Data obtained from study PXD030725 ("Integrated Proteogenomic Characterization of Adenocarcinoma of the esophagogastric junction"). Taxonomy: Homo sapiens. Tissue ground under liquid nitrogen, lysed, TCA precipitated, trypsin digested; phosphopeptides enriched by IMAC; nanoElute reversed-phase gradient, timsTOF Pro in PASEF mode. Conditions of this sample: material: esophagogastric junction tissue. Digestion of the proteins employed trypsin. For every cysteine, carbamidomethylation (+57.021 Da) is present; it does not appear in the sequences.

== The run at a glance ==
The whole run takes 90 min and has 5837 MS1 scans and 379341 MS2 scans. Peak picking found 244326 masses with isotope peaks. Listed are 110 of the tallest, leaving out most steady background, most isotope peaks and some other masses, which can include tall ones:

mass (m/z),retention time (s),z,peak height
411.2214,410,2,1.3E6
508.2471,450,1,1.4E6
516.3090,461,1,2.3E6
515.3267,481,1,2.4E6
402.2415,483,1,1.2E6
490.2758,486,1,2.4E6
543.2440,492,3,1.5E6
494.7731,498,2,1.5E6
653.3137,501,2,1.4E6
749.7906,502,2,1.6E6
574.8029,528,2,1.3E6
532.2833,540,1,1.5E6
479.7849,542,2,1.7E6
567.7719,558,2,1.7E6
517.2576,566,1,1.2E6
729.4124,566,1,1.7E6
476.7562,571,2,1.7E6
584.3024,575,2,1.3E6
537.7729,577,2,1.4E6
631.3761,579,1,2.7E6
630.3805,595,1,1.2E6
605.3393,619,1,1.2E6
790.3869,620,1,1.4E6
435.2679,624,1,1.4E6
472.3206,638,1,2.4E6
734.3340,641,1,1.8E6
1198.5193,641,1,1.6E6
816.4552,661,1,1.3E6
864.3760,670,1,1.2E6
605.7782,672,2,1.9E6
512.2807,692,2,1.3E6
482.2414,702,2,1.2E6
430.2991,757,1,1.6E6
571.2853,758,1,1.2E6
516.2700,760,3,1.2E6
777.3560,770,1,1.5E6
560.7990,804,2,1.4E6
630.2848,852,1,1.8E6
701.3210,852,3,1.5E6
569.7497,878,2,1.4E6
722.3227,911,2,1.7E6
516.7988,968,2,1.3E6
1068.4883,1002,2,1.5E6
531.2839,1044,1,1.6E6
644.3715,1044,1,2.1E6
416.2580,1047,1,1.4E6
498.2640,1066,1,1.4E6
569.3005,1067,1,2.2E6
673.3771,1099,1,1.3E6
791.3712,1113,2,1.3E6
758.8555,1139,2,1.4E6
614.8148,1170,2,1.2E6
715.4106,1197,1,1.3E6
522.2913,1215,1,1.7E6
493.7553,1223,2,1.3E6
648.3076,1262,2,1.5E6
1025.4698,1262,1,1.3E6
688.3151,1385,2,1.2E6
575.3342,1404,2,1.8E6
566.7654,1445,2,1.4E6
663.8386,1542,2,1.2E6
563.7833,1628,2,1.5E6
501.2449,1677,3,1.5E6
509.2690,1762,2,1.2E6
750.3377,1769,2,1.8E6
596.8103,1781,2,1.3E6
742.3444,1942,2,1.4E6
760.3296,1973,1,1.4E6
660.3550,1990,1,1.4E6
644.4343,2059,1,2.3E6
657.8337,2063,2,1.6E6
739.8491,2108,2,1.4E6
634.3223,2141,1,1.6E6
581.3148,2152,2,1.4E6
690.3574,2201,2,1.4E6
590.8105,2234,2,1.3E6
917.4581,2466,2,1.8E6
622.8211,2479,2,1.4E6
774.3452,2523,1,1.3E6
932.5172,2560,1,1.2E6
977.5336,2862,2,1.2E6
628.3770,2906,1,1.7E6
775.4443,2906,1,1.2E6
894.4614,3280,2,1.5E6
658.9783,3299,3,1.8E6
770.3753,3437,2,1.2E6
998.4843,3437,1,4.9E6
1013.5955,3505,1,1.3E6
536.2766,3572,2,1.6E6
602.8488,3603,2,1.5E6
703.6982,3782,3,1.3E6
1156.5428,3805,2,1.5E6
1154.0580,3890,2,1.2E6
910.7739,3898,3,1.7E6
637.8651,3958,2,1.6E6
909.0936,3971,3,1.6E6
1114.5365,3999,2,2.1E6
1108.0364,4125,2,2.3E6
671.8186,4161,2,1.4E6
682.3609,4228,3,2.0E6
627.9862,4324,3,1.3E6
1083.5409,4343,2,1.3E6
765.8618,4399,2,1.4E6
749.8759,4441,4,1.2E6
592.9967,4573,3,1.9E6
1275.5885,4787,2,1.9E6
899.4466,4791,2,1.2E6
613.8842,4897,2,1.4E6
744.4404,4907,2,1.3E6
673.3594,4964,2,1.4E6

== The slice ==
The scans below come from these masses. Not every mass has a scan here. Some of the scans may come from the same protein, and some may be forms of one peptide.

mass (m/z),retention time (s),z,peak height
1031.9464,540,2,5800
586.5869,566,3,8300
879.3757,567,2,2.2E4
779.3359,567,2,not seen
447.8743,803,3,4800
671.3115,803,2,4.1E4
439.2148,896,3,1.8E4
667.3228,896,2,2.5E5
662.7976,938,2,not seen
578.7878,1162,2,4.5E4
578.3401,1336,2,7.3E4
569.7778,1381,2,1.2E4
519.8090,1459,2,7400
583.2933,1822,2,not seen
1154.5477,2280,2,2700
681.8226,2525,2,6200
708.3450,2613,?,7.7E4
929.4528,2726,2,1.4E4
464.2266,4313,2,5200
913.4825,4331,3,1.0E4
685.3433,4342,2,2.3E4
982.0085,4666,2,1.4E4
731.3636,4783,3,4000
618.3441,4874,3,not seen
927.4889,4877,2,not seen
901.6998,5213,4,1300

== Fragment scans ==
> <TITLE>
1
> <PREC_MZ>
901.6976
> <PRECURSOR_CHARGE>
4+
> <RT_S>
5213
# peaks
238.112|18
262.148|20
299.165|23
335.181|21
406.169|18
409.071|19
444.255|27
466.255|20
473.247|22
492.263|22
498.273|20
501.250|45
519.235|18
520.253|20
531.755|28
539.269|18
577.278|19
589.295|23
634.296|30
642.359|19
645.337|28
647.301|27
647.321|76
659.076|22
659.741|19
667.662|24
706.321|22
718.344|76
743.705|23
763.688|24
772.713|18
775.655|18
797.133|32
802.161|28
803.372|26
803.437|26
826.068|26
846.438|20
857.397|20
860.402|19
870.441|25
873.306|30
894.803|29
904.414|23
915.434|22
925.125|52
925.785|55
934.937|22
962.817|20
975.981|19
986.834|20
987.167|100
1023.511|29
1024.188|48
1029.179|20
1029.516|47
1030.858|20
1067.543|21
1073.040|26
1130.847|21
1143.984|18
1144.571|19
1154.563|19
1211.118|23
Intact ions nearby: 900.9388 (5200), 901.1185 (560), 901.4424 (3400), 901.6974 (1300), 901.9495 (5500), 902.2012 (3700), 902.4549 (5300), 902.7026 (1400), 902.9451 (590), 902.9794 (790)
Annotation:
y7 915.434
y8^2 531.755
y14^2 846.438
y17^3 667.662
y20^3 772.713
y25^3 925.125
y26^3 962.817
y28^3 1029.179
b5 406.169
b7 647.321
b8 718.344
b6-18 501.250
b10-18 870.441
y28^3 M+1 1029.516
Peptide call: AGGYGIQALGGMLVESVHGDFLNVVGFPLNHFCK
Probability correct: 90%
From: Probable bifunctional dTTP/UTP pyrophosphatase/methyltransferase protein (ASMTL, O95671)

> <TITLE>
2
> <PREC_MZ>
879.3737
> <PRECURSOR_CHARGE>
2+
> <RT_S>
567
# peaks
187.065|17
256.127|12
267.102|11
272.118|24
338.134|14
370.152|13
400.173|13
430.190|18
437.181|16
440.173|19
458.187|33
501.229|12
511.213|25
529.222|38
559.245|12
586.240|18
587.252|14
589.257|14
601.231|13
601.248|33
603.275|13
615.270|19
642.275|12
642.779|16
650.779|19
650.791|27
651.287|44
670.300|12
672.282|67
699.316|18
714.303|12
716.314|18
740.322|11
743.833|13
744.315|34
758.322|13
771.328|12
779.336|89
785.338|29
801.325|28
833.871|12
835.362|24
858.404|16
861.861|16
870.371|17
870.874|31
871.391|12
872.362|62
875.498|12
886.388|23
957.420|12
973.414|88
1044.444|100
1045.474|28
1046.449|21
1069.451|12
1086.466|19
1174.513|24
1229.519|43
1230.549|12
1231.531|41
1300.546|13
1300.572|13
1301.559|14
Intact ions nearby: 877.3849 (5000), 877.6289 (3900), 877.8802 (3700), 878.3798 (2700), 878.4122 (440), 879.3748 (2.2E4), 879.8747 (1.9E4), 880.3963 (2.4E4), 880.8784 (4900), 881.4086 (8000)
Annotation:
y4 601.248
y5 672.282
y6 801.325
y7 872.362
y8 973.414
y9 1044.444
y11 1229.519
y11^2 615.270
y12 1300.572
y12^2 650.791
y15^2 779.336
b5 458.187
b6 529.222
b7 586.240
b8 714.303
b9 785.338
b10 886.388
b11 957.420
b12 1086.466
y12-17^2 642.275
b5-18 440.173
b6-18 511.213
b12-17 1069.451
a5 430.190
a6 501.229
p-18^2 870.371
p-17^2 870.874
y12-17^2 M+1 642.779
Peptide call: AEAGEAGQATAEAECHR
Probability correct: 99%
From: Probable bifunctional dTTP/UTP pyrophosphatase/methyltransferase protein (ASMTL, O95671)

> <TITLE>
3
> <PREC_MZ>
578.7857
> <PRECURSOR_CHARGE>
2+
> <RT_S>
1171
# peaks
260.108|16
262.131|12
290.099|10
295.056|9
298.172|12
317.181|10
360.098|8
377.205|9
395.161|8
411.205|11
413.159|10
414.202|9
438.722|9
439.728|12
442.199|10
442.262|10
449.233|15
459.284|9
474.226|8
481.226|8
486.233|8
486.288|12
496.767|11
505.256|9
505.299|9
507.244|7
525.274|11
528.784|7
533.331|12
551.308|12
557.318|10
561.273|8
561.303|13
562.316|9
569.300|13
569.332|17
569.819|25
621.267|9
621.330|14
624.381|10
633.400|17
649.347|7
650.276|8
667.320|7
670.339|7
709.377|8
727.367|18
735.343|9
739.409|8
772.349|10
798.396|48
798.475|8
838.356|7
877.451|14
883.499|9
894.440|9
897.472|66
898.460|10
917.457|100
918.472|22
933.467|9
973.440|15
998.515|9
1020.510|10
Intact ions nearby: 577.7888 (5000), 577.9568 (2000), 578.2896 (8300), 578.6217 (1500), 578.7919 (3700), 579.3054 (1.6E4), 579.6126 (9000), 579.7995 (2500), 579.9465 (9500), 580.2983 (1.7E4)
Annotation:
y5 670.339
y6 727.367
y7 798.396
y8 897.472
y8^2 449.233
b2 260.108
Peptide call: CVVAGMNHLR
Probability correct: 90%
From: Inhibitor of nuclear factor kappa-B kinase subunit epsilon (IKBKE, Q14164)

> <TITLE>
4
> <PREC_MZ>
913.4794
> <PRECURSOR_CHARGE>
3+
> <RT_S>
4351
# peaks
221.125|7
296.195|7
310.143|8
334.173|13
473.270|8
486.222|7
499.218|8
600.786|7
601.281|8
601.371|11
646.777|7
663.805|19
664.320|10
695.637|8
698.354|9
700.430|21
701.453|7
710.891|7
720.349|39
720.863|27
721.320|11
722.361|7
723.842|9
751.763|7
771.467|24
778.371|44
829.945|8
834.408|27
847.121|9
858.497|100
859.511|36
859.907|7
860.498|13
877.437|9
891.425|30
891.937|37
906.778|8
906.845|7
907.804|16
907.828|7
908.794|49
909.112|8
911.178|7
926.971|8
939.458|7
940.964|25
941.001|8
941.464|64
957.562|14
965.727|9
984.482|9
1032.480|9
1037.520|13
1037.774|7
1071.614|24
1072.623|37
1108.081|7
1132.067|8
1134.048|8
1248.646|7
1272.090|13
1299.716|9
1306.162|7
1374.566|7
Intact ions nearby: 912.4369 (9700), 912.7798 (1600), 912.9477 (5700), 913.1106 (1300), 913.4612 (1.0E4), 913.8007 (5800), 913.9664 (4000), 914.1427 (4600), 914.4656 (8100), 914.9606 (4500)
Annotation:
y6 700.430
y7 771.467
y8 858.497
y9 957.562
y10 1071.614
y12 1299.716
b3 334.173
b11^2 663.805
b12^2 720.349
b14^2 834.408
b15^2 891.425
b16^2 940.964
b17^2 984.482
b20^2 1134.048
p-17^3 907.804
Peptide call: IGYFSQHHVEQLDLNVSAVELLAR
Probability correct: 90%
From: ATP-binding cassette sub-family F member 3 (ABCF3, Q9NUQ8)

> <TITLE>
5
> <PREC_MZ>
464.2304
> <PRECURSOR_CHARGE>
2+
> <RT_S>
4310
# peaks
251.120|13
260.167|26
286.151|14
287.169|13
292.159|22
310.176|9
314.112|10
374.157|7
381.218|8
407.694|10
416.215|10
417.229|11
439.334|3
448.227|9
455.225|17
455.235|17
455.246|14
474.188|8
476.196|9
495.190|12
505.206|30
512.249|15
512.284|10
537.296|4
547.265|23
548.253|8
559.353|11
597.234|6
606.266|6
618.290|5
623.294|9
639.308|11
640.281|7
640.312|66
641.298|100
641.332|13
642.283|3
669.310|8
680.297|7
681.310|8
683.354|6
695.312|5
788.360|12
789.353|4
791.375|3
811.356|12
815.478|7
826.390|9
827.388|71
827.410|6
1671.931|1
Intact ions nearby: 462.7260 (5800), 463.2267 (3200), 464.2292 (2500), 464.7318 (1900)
Annotation:
y2 310.176
y3 381.218
y4 512.249
y5 641.298
y6 788.360
b3 416.215
b4 547.265
b5 618.290
y5-18 623.294
p-18^2 455.235
internal EMAY 495.190
Peptide call: [Delta:H(2)C(2)]-LFEMAYK
Probability correct: 85%
Also possible: something else 15%
From: Stress-70 protein, mitochondrial (HSPA9, P38646)

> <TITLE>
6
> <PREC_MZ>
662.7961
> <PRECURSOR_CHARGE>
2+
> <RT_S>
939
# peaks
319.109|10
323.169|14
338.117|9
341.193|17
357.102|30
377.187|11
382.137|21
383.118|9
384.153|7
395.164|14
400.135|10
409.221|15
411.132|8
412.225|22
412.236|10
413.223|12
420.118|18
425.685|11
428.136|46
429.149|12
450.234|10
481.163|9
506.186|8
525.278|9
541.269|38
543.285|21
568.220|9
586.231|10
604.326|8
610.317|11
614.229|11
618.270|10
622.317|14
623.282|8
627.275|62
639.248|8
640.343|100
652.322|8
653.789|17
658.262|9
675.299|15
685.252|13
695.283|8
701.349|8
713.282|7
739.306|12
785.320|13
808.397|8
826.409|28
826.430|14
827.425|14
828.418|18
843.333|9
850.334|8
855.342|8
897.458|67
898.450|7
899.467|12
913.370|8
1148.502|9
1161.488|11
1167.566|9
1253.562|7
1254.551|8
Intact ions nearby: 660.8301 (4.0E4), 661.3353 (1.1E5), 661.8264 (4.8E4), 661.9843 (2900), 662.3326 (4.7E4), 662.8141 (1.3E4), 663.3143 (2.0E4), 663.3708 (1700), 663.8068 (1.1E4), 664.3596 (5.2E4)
Annotation:
y3 341.193
y4 412.225
y5 541.269
y6 640.343
y7 826.430
y8 897.458
y12 1253.562
y12^2 627.275
b5 428.136
b7 685.252
b9 913.370
y7-18 808.397
y11-18 1148.502
y12-18^2 618.270
b6-18 481.163
p-18^2 653.789
internal SN[Ammonia-loss]GD 357.102
internal EAHG 395.164
Peptide call: ASN[Ammonia-loss]GDAWVEAHGK
Probability correct: 70%
Also possible: something else 30%
From: Stress-70 protein, mitochondrial (HSPA9, P38646), if the peptide is right

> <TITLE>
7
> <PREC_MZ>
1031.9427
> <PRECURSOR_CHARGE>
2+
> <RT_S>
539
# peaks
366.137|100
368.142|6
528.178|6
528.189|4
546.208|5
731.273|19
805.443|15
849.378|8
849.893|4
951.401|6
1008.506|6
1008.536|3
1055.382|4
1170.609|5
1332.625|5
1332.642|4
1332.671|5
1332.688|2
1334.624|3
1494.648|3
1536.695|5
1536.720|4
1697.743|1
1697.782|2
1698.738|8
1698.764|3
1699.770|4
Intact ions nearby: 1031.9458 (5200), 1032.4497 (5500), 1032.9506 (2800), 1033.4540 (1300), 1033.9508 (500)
Annotation: none
Peptide call: no peptide assigned

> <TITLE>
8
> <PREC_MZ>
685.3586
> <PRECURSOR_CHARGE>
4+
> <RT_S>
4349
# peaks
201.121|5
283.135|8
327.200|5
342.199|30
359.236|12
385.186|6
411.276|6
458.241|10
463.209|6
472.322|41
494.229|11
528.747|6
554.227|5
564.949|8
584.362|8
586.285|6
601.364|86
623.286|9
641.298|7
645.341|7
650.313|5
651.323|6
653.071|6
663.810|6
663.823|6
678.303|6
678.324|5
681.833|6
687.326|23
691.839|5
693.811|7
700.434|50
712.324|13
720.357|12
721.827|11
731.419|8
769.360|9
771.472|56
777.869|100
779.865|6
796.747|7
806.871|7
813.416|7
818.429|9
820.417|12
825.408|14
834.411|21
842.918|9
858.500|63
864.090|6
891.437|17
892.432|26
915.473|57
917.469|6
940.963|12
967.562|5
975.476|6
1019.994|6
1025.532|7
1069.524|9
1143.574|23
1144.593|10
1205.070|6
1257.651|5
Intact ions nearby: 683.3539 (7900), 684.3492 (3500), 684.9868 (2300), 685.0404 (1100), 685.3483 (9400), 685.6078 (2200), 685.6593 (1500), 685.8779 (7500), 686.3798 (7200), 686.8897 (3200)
The same neutral mass as scan 4, in a different charge state and at about the same time. The peaks in common include scan 4's b11^2, b12^2, b14^2, b15^2, b16^2, y6, y7 and y8.
Annotation:
y3 359.236
y4 472.322
y5 601.364
y6 700.434
y7 771.472
y8 858.500
b9 1069.524
b11^2 663.810
b12^2 720.357
b13^2 777.869
b14^2 834.411
b15^2 891.437
b16^2 940.963
b18^2 1019.994
b6-18 678.324
b13-17^2 769.360
b14-18^2 825.408
b17-18^2 975.476
internal LNV 327.200
internal LDL 342.199
Peptide call: IGYFSQHHVEQLDLNVSAVELLAR
Probability correct: 99%
From: ATP-binding cassette sub-family F member 3 (ABCF3, Q9NUQ8)

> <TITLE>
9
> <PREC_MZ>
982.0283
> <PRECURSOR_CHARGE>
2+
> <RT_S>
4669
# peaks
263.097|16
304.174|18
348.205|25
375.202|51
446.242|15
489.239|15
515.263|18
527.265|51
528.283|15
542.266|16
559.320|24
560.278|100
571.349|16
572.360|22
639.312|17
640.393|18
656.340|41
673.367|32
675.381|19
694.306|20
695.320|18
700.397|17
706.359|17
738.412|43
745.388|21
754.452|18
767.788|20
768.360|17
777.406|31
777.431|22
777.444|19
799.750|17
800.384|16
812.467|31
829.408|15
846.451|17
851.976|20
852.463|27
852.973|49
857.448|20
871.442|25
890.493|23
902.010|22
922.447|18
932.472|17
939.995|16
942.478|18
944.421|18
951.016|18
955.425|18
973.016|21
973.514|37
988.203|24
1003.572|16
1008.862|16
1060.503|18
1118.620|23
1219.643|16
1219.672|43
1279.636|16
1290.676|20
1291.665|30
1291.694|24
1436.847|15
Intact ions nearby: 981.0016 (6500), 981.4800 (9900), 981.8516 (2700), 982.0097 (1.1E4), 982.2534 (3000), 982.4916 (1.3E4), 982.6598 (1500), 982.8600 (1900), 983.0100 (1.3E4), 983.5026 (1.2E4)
Annotation:
y4 527.265
y6 777.406
y7 890.493
y8 1003.572
y9 1118.620
y10 1219.643
y11 1290.676
b3 375.202
b4 489.239
b5 560.278
b6 673.367
b5-18 542.266
b6-17 656.340
b9-18 942.478
p-18^2 973.016
p-17^2 973.514
Peptide call: NFLNAIATDIIHLHSQR
Probability correct: 99%
From: ATP-binding cassette sub-family F member 3 (ABCF3, Q9NUQ8)

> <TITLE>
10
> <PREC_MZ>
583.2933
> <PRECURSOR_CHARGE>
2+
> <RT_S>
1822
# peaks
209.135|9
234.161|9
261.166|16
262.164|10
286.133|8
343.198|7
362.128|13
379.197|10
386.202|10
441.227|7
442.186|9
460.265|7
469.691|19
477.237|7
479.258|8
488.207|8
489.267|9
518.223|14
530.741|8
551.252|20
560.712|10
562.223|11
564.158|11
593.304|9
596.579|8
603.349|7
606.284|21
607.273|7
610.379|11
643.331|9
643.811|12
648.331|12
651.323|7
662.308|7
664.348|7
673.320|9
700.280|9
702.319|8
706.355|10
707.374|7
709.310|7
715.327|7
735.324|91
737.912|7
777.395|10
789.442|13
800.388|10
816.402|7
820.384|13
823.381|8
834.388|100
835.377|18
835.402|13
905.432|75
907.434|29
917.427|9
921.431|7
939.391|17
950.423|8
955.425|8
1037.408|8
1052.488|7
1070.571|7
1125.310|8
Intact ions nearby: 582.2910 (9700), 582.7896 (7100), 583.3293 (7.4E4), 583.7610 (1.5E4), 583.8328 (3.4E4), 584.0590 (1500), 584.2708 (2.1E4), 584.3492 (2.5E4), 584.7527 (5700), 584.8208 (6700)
Annotation:
y5 477.237
y6 606.284
y7 735.324
y8 834.388
y9 905.432
y10 1052.488
Peptide call: LFAVEETGGSR
Probability correct: 99%
From: Inhibitor of nuclear factor kappa-B kinase subunit epsilon (IKBKE, Q14164)

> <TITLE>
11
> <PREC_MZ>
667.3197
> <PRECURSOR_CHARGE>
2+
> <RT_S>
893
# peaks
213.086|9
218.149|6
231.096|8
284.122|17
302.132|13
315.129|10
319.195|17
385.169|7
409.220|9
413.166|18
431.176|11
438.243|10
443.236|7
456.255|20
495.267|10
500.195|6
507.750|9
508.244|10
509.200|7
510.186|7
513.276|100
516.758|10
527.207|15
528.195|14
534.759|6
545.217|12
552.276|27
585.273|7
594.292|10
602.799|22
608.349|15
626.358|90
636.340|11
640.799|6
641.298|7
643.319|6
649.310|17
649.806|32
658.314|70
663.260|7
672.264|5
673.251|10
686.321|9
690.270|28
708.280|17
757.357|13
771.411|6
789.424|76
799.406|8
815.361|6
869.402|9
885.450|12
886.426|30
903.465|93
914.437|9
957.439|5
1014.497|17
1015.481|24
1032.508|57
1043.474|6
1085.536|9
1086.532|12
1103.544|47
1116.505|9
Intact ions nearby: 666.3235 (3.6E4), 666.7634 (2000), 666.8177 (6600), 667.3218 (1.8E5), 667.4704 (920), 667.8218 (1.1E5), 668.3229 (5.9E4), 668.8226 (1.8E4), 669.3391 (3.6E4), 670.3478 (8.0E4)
Annotation:
y2 218.149
y3 319.195
y4 456.255
y5 513.276
y6 626.358
y7 789.424
y8 903.465
y9 1032.508
y9^2 516.758
y10 1103.544
y10^2 552.276
y11^2 602.799
b2 231.096
b3 302.132
b4 431.176
b5 545.217
b6 708.280
y4-18 438.243
y5-18 495.267
y6-18 608.349
y7-18 771.411
y8-18 885.450
y8-18^2 443.236
y9-18 1014.497
y9-17 1015.481
y9-18^2 507.750
y9-17^2 508.244
y10-18 1085.536
y11-17^2 594.292
b2-18 213.086
b3-18 284.122
b4-18 413.166
b5-18 527.207
b5-17 528.195
b6-18 690.270
p-18^2 658.314
internal AEN 315.129
internal LGHT 409.220
y10-18 M+1 1086.532
Peptide call: ETAENYLGHTAK
Probability correct: 99%
From: Stress-70 protein, mitochondrial (HSPA9, P38646)

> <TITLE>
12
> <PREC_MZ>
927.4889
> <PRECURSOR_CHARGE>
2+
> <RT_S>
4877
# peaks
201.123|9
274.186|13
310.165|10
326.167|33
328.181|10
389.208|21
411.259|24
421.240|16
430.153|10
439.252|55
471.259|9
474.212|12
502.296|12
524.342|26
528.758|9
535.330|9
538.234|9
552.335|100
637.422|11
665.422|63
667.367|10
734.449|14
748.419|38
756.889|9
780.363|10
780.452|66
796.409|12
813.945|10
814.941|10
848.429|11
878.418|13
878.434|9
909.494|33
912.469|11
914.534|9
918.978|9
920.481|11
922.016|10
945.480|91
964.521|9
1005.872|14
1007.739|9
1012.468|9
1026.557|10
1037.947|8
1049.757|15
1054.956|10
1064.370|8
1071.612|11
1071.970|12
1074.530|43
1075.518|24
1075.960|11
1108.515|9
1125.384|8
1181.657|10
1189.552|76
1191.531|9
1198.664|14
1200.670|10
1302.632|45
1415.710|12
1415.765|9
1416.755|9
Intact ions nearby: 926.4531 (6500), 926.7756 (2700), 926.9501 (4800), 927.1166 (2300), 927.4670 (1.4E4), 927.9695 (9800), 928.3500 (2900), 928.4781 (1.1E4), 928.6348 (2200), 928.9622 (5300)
Annotation:
y2 274.186
y3 389.208
y4 502.296
y7 848.429
y8 945.480
y9 1074.530
y10 1189.552
y11 1302.632
y12 1415.710
b3 326.167
b4 439.252
b5 552.335
b6 665.422
b7 780.452
b8 909.494
y9-18^2 528.758
b4-18 421.240
a4 411.259
a5 524.342
a6 637.422
p-17^2 918.978
Peptide call: PDLLLLDEPTNMLDVR
Probability correct: 99%
From: ATP-binding cassette sub-family F member 3 (ABCF3, Q9NUQ8)

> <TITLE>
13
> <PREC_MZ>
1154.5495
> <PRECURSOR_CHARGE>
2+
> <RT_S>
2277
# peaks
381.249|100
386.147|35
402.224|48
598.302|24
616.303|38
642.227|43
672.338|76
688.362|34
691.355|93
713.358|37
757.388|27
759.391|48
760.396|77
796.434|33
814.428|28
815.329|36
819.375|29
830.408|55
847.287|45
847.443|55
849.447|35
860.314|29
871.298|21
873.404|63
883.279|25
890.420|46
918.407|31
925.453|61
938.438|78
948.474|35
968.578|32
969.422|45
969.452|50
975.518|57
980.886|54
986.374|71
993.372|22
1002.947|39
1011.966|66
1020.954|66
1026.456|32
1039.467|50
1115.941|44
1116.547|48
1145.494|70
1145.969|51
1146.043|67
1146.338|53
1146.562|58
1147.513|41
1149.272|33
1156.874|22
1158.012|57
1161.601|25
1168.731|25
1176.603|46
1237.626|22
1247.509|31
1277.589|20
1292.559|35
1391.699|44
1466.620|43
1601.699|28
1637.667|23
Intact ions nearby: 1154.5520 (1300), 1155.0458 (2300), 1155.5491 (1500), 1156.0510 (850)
Annotation:
y6 691.355
y8 847.443
b6 616.303
b9 918.407
Peptide call: LVGCSVAACNTEAQGVQESLSK
Probability correct: 60%
Also possible: something else 40%
From: Inhibitor of nuclear factor kappa-B kinase subunit epsilon (IKBKE, Q14164), if the peptide is right

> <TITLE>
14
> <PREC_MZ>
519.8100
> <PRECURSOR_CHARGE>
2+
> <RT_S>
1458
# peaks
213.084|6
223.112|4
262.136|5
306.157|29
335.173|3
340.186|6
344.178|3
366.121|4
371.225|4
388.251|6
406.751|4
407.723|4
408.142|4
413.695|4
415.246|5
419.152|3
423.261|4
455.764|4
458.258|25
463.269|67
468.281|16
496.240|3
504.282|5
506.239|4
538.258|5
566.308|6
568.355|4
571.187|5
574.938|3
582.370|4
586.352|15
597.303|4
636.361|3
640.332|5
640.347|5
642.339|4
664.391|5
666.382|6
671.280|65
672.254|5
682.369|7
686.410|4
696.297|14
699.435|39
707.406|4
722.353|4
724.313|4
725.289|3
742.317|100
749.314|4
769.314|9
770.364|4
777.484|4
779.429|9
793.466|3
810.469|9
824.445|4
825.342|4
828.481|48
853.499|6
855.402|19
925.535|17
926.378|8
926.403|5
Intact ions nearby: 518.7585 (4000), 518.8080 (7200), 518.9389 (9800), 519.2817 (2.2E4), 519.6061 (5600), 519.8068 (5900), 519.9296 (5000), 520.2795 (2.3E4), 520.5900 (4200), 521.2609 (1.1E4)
Annotation:
y2 262.136
y4 458.258
y5 586.352
y6 699.435
y7 828.481
y8 925.535
y8^2 463.269
b3 340.186
b7 777.484
y3-17 344.178
y7-18 810.469
internal ELK 371.225
internal PELK 468.281
Peptide call: LPELKPVDK
Probability correct: 99%
From: ATP-binding cassette sub-family F member 3 (ABCF3, Q9NUQ8)

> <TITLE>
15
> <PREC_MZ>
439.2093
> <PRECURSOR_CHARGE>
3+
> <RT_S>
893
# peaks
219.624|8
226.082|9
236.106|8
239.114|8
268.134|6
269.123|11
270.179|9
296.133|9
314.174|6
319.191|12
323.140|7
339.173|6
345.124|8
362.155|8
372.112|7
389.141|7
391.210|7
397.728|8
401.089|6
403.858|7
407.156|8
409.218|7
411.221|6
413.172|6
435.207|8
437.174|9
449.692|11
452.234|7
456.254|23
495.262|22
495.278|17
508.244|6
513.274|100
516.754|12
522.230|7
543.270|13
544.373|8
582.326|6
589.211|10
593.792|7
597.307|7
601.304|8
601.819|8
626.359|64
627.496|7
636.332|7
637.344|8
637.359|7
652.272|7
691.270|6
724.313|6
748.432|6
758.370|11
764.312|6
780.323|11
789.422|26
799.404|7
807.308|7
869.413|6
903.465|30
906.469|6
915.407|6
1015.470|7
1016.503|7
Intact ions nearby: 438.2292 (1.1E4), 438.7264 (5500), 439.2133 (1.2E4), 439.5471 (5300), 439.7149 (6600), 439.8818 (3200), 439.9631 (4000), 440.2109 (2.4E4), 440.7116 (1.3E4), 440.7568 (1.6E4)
Relative to scan 11, the neutral mass is about 18.02 Da lighter. The peaks in common include that scan's y4, y5, y6, y7 and y8. Moved by the same mass, divided by the ion's charge: scan 11's y10^2 to 543.270, y11^2 to 593.792.
Annotation:
y4 456.254
y5 513.274
y6 626.359
y7 789.422
y8 903.465
y8^2 452.234
y10^2 543.270
y11^2 593.792
y4-18^2 219.624
y5-18 495.262
internal E[Dehydrated]N 226.082
internal HT 239.114
internal GHT 296.133
internal E[Dehydrated]NY 389.141
internal LGHT 409.218
Peptide call: ETAE[Dehydrated]NYLGHTAK
Probability correct: 50%
Also possible: ET[Dehydrated]AENYLGHTAK 30%; something else 20%
Same sequence; the site is what is uncertain.
From: Stress-70 protein, mitochondrial (HSPA9, P38646), if the peptide is right

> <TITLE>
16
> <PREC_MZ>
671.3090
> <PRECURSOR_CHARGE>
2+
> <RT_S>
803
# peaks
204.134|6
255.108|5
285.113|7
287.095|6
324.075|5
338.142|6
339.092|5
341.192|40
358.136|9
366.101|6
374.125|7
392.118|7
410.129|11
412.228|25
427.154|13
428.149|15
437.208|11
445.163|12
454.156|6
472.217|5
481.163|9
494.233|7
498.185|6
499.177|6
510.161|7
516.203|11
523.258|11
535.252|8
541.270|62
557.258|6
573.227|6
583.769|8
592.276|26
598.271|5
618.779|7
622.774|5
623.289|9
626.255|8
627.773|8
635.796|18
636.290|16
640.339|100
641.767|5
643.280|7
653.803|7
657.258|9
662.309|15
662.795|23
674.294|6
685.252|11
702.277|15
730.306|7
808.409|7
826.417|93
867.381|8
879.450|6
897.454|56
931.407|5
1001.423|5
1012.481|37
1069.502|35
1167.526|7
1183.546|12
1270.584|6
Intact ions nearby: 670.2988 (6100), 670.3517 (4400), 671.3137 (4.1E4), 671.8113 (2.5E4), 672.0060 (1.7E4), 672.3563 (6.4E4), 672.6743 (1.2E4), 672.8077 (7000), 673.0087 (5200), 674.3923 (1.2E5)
Annotation:
y2 204.134
y3 341.192
y4 412.228
y5 541.270
y6 640.339
y7 826.417
y8 897.454
y9 1012.481
y10 1069.502
y10^2 535.252
y11 1183.546
y11^2 592.276
y12 1270.584
y12^2 635.796
b5 445.163
b6 516.203
b7 702.277
b10 1001.423
y5-18 523.258
y7-18 808.409
y8-18 879.450
y11-17^2 583.769
b3-18 255.108
b5-18 427.154
b6-17 499.177
b7-17 685.252
p-18^2 662.309
p-17^2 662.795
internal NGD 287.095
internal NGDA 358.136
internal DAWV 472.217
Peptide call: ASNGDAWVEAHGK
Probability correct: 99%
From: Stress-70 protein, mitochondrial (HSPA9, P38646)

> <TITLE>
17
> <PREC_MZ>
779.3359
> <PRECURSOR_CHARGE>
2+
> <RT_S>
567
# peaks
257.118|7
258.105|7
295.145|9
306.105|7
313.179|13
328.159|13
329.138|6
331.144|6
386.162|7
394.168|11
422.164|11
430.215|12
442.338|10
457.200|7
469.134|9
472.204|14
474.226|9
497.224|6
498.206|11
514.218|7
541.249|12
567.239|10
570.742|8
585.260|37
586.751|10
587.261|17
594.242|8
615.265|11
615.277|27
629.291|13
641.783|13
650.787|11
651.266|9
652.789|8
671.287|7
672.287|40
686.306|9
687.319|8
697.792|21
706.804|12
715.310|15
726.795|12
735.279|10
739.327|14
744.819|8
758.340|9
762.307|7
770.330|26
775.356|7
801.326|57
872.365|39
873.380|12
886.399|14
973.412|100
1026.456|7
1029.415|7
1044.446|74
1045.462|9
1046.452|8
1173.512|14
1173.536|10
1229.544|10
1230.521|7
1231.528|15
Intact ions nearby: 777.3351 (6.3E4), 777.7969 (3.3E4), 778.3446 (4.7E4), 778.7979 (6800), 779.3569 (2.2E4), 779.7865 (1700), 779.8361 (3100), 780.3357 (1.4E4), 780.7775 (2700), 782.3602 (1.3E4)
Compared with scan 2, the neutral mass is about 200.08 Da lighter. Recurring here: that scan's y5, y6, y7, y8, y9, y11, y11^2 and y12^2. Shifted by that mass: scan 2's b5 to 258.105 (b3 here), b6 to 329.138 (b4 here), b7 to 386.162 (b5 here), b8 to 514.218 (b6 here), b9 to 585.260 (b7 here).
Annotation:
y3 472.204
y5 672.287
y6 801.326
y7 872.365
y8 973.412
y9 1044.446
y10^2 586.751
y11 1229.544
y11^2 615.265
y12^2 650.787
y13^2 715.310
b3 258.105
b4 329.138
b5 386.162
b6 514.218
b7 585.260
b8 686.306
b10 886.399
y2-17 295.145
y9-18 1026.456
y12-18^2 641.783
y13-17^2 706.804
b7-18 567.239
b9-18 739.327
p-18^2 770.330
internal AGQA 328.159
Peptide call: AGEAGQATAEAECHR
Probability correct: 99%
From: Probable bifunctional dTTP/UTP pyrophosphatase/methyltransferase protein (ASMTL, O95671)

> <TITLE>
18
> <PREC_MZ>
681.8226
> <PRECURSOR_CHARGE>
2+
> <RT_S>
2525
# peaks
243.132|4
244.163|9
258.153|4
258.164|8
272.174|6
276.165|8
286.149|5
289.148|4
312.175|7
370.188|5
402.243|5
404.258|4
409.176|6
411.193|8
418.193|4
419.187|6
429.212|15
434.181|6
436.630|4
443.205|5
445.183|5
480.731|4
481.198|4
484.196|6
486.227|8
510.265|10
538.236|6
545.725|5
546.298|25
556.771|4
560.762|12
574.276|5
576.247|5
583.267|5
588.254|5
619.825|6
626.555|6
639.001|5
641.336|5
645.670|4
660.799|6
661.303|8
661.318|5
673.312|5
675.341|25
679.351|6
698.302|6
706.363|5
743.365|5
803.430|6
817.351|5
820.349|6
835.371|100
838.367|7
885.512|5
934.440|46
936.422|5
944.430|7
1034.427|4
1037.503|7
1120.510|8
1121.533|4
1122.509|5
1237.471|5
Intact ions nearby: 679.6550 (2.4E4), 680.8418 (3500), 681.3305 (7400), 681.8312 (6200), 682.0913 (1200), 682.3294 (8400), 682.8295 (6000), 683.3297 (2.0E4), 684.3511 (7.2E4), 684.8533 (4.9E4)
Annotation:
y2 276.165
y6 546.298
y7 675.341
y8 835.371
y8^2 418.193
y9 934.440
y10 1120.510
y10^2 560.762
b2 243.132
b3 429.212
b6 817.351
y2-18 258.153
b4-18 510.265
p-17^2 673.312
Peptide call: ELWVCEGGGVTR
Probability correct: 99%
From: ATP-binding cassette sub-family F member 3 (ABCF3, Q9NUQ8)

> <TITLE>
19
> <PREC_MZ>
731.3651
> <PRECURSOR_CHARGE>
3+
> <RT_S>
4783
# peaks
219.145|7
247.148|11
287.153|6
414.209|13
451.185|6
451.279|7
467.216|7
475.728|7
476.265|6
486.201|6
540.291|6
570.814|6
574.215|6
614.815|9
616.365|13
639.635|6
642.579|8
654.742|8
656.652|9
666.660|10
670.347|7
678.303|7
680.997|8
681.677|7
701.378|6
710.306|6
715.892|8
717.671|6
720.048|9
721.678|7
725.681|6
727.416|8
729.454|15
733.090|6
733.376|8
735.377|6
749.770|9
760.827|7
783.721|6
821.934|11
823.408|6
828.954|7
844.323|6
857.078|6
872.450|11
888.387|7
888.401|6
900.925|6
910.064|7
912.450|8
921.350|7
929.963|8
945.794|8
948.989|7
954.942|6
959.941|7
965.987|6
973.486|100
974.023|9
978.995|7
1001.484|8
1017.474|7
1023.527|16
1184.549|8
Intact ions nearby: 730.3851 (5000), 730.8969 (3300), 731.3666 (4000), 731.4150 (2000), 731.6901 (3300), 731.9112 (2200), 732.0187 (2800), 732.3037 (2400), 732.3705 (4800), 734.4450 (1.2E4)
Annotation:
y5 616.365
y6 729.454
y13^2 821.934
y14^2 872.450
y15^2 929.963
y16^2 973.486
b2 247.148
b15-18^2 900.925
a2 219.145
Peptide call: FVSDTTIHDFNWLIEQVK
Probability correct: 90%
From: Damage-control phosphatase ARMT1 (ARMT1, Q9H993)

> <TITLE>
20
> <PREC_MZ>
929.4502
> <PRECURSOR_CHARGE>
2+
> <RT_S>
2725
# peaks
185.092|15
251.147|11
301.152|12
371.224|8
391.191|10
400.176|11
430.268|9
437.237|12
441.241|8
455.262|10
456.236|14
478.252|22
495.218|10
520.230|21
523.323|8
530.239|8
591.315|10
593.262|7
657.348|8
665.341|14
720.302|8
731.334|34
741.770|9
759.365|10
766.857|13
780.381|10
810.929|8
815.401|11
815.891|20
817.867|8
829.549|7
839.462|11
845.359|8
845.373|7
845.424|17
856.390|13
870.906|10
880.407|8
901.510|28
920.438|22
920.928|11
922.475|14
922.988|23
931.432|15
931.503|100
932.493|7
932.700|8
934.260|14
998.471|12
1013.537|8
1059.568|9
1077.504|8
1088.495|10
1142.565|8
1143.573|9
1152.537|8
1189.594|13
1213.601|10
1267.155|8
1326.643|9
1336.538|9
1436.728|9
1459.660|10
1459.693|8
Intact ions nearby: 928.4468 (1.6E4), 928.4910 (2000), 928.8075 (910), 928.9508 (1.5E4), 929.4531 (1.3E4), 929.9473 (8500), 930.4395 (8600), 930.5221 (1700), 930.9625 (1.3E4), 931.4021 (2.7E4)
Annotation:
y4 478.252
y9 1013.537
y10 1142.565
y11 1213.601
y13 1459.660
y15^2 815.401
b8 845.373
b16^2 856.390
y12-18 1326.643
y16-18^2 870.906
p-18^2 920.438
p-17^2 920.928
y10 M+1 1143.573
Peptide call: VEAVN[Deamidated]MAEGIIHDTETK
Probability correct: 65%
Also possible: something else 35%
From: Stress-70 protein, mitochondrial (HSPA9, P38646), if the peptide is right

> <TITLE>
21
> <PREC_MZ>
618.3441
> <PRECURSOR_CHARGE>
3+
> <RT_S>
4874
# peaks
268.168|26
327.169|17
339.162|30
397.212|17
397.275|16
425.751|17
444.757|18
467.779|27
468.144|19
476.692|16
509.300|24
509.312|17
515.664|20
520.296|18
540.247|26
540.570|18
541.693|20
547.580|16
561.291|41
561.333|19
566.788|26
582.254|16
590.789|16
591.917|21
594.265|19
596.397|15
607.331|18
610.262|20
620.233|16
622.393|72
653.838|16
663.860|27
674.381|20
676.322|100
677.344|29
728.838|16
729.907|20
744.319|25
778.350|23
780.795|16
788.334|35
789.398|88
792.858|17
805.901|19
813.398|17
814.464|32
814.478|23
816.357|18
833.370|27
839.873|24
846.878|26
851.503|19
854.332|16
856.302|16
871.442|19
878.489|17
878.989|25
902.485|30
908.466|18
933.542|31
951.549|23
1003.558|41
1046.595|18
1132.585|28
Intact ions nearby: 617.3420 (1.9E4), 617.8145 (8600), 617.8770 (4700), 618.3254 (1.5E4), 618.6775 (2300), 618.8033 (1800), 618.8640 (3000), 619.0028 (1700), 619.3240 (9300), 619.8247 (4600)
Annotation:
y4 561.291
y5 676.322
y6 789.398
y7 902.485
y8 1003.558
y9 1132.585
y9^2 566.788
y14^2 814.464
y16^2 878.489
b6 509.312
b7 622.393
b10 951.549
y10-18^2 607.331
y11-18^2 663.860
b10-18 933.542
y16^2 M+1 878.989
Peptide call: PGAGLLLVETLLDEEKR
Probability correct: 99%
From: Probable bifunctional dTTP/UTP pyrophosphatase/methyltransferase protein (ASMTL, O95671)

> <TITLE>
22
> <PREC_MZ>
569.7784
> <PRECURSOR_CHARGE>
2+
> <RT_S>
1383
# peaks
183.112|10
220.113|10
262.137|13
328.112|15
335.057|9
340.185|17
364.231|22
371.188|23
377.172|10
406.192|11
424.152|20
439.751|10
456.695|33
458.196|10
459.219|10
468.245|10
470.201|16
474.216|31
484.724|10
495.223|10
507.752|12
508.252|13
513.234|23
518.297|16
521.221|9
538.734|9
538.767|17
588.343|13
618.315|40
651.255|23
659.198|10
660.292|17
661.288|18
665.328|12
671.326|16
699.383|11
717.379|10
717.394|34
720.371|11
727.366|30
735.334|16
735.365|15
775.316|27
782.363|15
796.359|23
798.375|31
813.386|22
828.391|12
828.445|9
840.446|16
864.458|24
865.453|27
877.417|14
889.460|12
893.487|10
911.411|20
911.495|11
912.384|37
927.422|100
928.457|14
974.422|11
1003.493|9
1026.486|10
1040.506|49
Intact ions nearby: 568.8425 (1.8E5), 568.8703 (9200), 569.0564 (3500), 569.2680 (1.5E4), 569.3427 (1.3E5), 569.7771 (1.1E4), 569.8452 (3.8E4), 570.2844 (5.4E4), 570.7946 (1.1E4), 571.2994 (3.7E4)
Annotation:
y2 262.137
y3 377.172
y4 474.216
y5 660.292
y6 775.316
y7 912.384
y7^2 456.695
y8^2 513.234
b3 364.231
b5 665.328
b7 877.417
b8-18 974.422
internal PDD 328.112
Peptide call: ILHDWPDDK
Probability correct: 99%
From: Probable bifunctional dTTP/UTP pyrophosphatase/methyltransferase protein (ASMTL, O95671)

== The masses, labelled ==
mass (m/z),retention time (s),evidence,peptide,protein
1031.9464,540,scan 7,not assigned,-
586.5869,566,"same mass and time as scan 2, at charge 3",AEAGEAGQATAEAECHR,ASMTL
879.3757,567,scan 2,AEAGEAGQATAEAECHR,ASMTL
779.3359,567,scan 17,AGEAGQATAEAECHR,ASMTL
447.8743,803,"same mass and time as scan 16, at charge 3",ASNGDAWVEAHGK,HSPA9
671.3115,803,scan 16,ASNGDAWVEAHGK,HSPA9
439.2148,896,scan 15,ETAE[Dehydrated]NYLGHTAK (uncertain),"HSPA9, if the peptide is right"
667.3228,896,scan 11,ETAENYLGHTAK,HSPA9
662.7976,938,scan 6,ASN[Ammonia-loss]GDAWVEAHGK (uncertain),"HSPA9, if the peptide is right"
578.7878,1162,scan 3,CVVAGMNHLR,IKBKE
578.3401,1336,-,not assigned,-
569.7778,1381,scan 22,ILHDWPDDK,ASMTL
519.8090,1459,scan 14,LPELKPVDK,ABCF3
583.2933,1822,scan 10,LFAVEETGGSR,IKBKE
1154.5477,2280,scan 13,LVGCSVAACNTEAQGVQESLSK (uncertain),"IKBKE, if the peptide is right"
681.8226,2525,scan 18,ELWVCEGGGVTR,ABCF3
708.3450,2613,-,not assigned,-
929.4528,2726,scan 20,VEAVN[Deamidated]MAEGIIHDTETK (uncertain),"HSPA9, if the peptide is right"
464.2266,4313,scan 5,[Delta:H(2)C(2)]-LFEMAYK,HSPA9
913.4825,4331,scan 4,IGYFSQHHVEQLDLNVSAVELLAR,ABCF3
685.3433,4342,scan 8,IGYFSQHHVEQLDLNVSAVELLAR,ABCF3
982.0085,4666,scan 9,NFLNAIATDIIHLHSQR,ABCF3
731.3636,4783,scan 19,FVSDTTIHDFNWLIEQVK,ARMT1
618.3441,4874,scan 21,PGAGLLLVETLLDEEKR,ASMTL
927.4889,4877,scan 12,PDLLLLDEPTNMLDVR,ABCF3
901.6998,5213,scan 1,AGGYGIQALGGMLVESVHGDFLNVVGFPLNHFCK,ASMTL

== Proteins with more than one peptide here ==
- Scans 1, 2, 17, 21 and 22: 5 peptides of Probable bifunctional dTTP/UTP pyrophosphatase/methyltransferase protein (ASMTL, O95671). These scans cover residues 173-206, 260-276, 526-534 and 548-564 of its 621 residues.
- Scans 3 and 10: 2 peptides of Inhibitor of nuclear factor kappa-B kinase subunit epsilon (IKBKE, Q14164). These scans cover residues 70-80 and 118-127 of its 716 residues. Scan 13 may belong here too.
- Scans 4, 8, 9, 12, 14 and 18: 5 peptides of ATP-binding cassette sub-family F member 3 (ABCF3, Q9NUQ8). These scans cover residues 346-361, 385-401, 464-472, 557-580 and 676-687 of its 709 residues.
- Scans 5, 11 and 16: 3 peptides of Stress-70 protein, mitochondrial (HSPA9, P38646). These scans cover residues 147-159, 176-187 and 647-653 of its 679 residues. Scans 6, 15 and 20 may belong here too.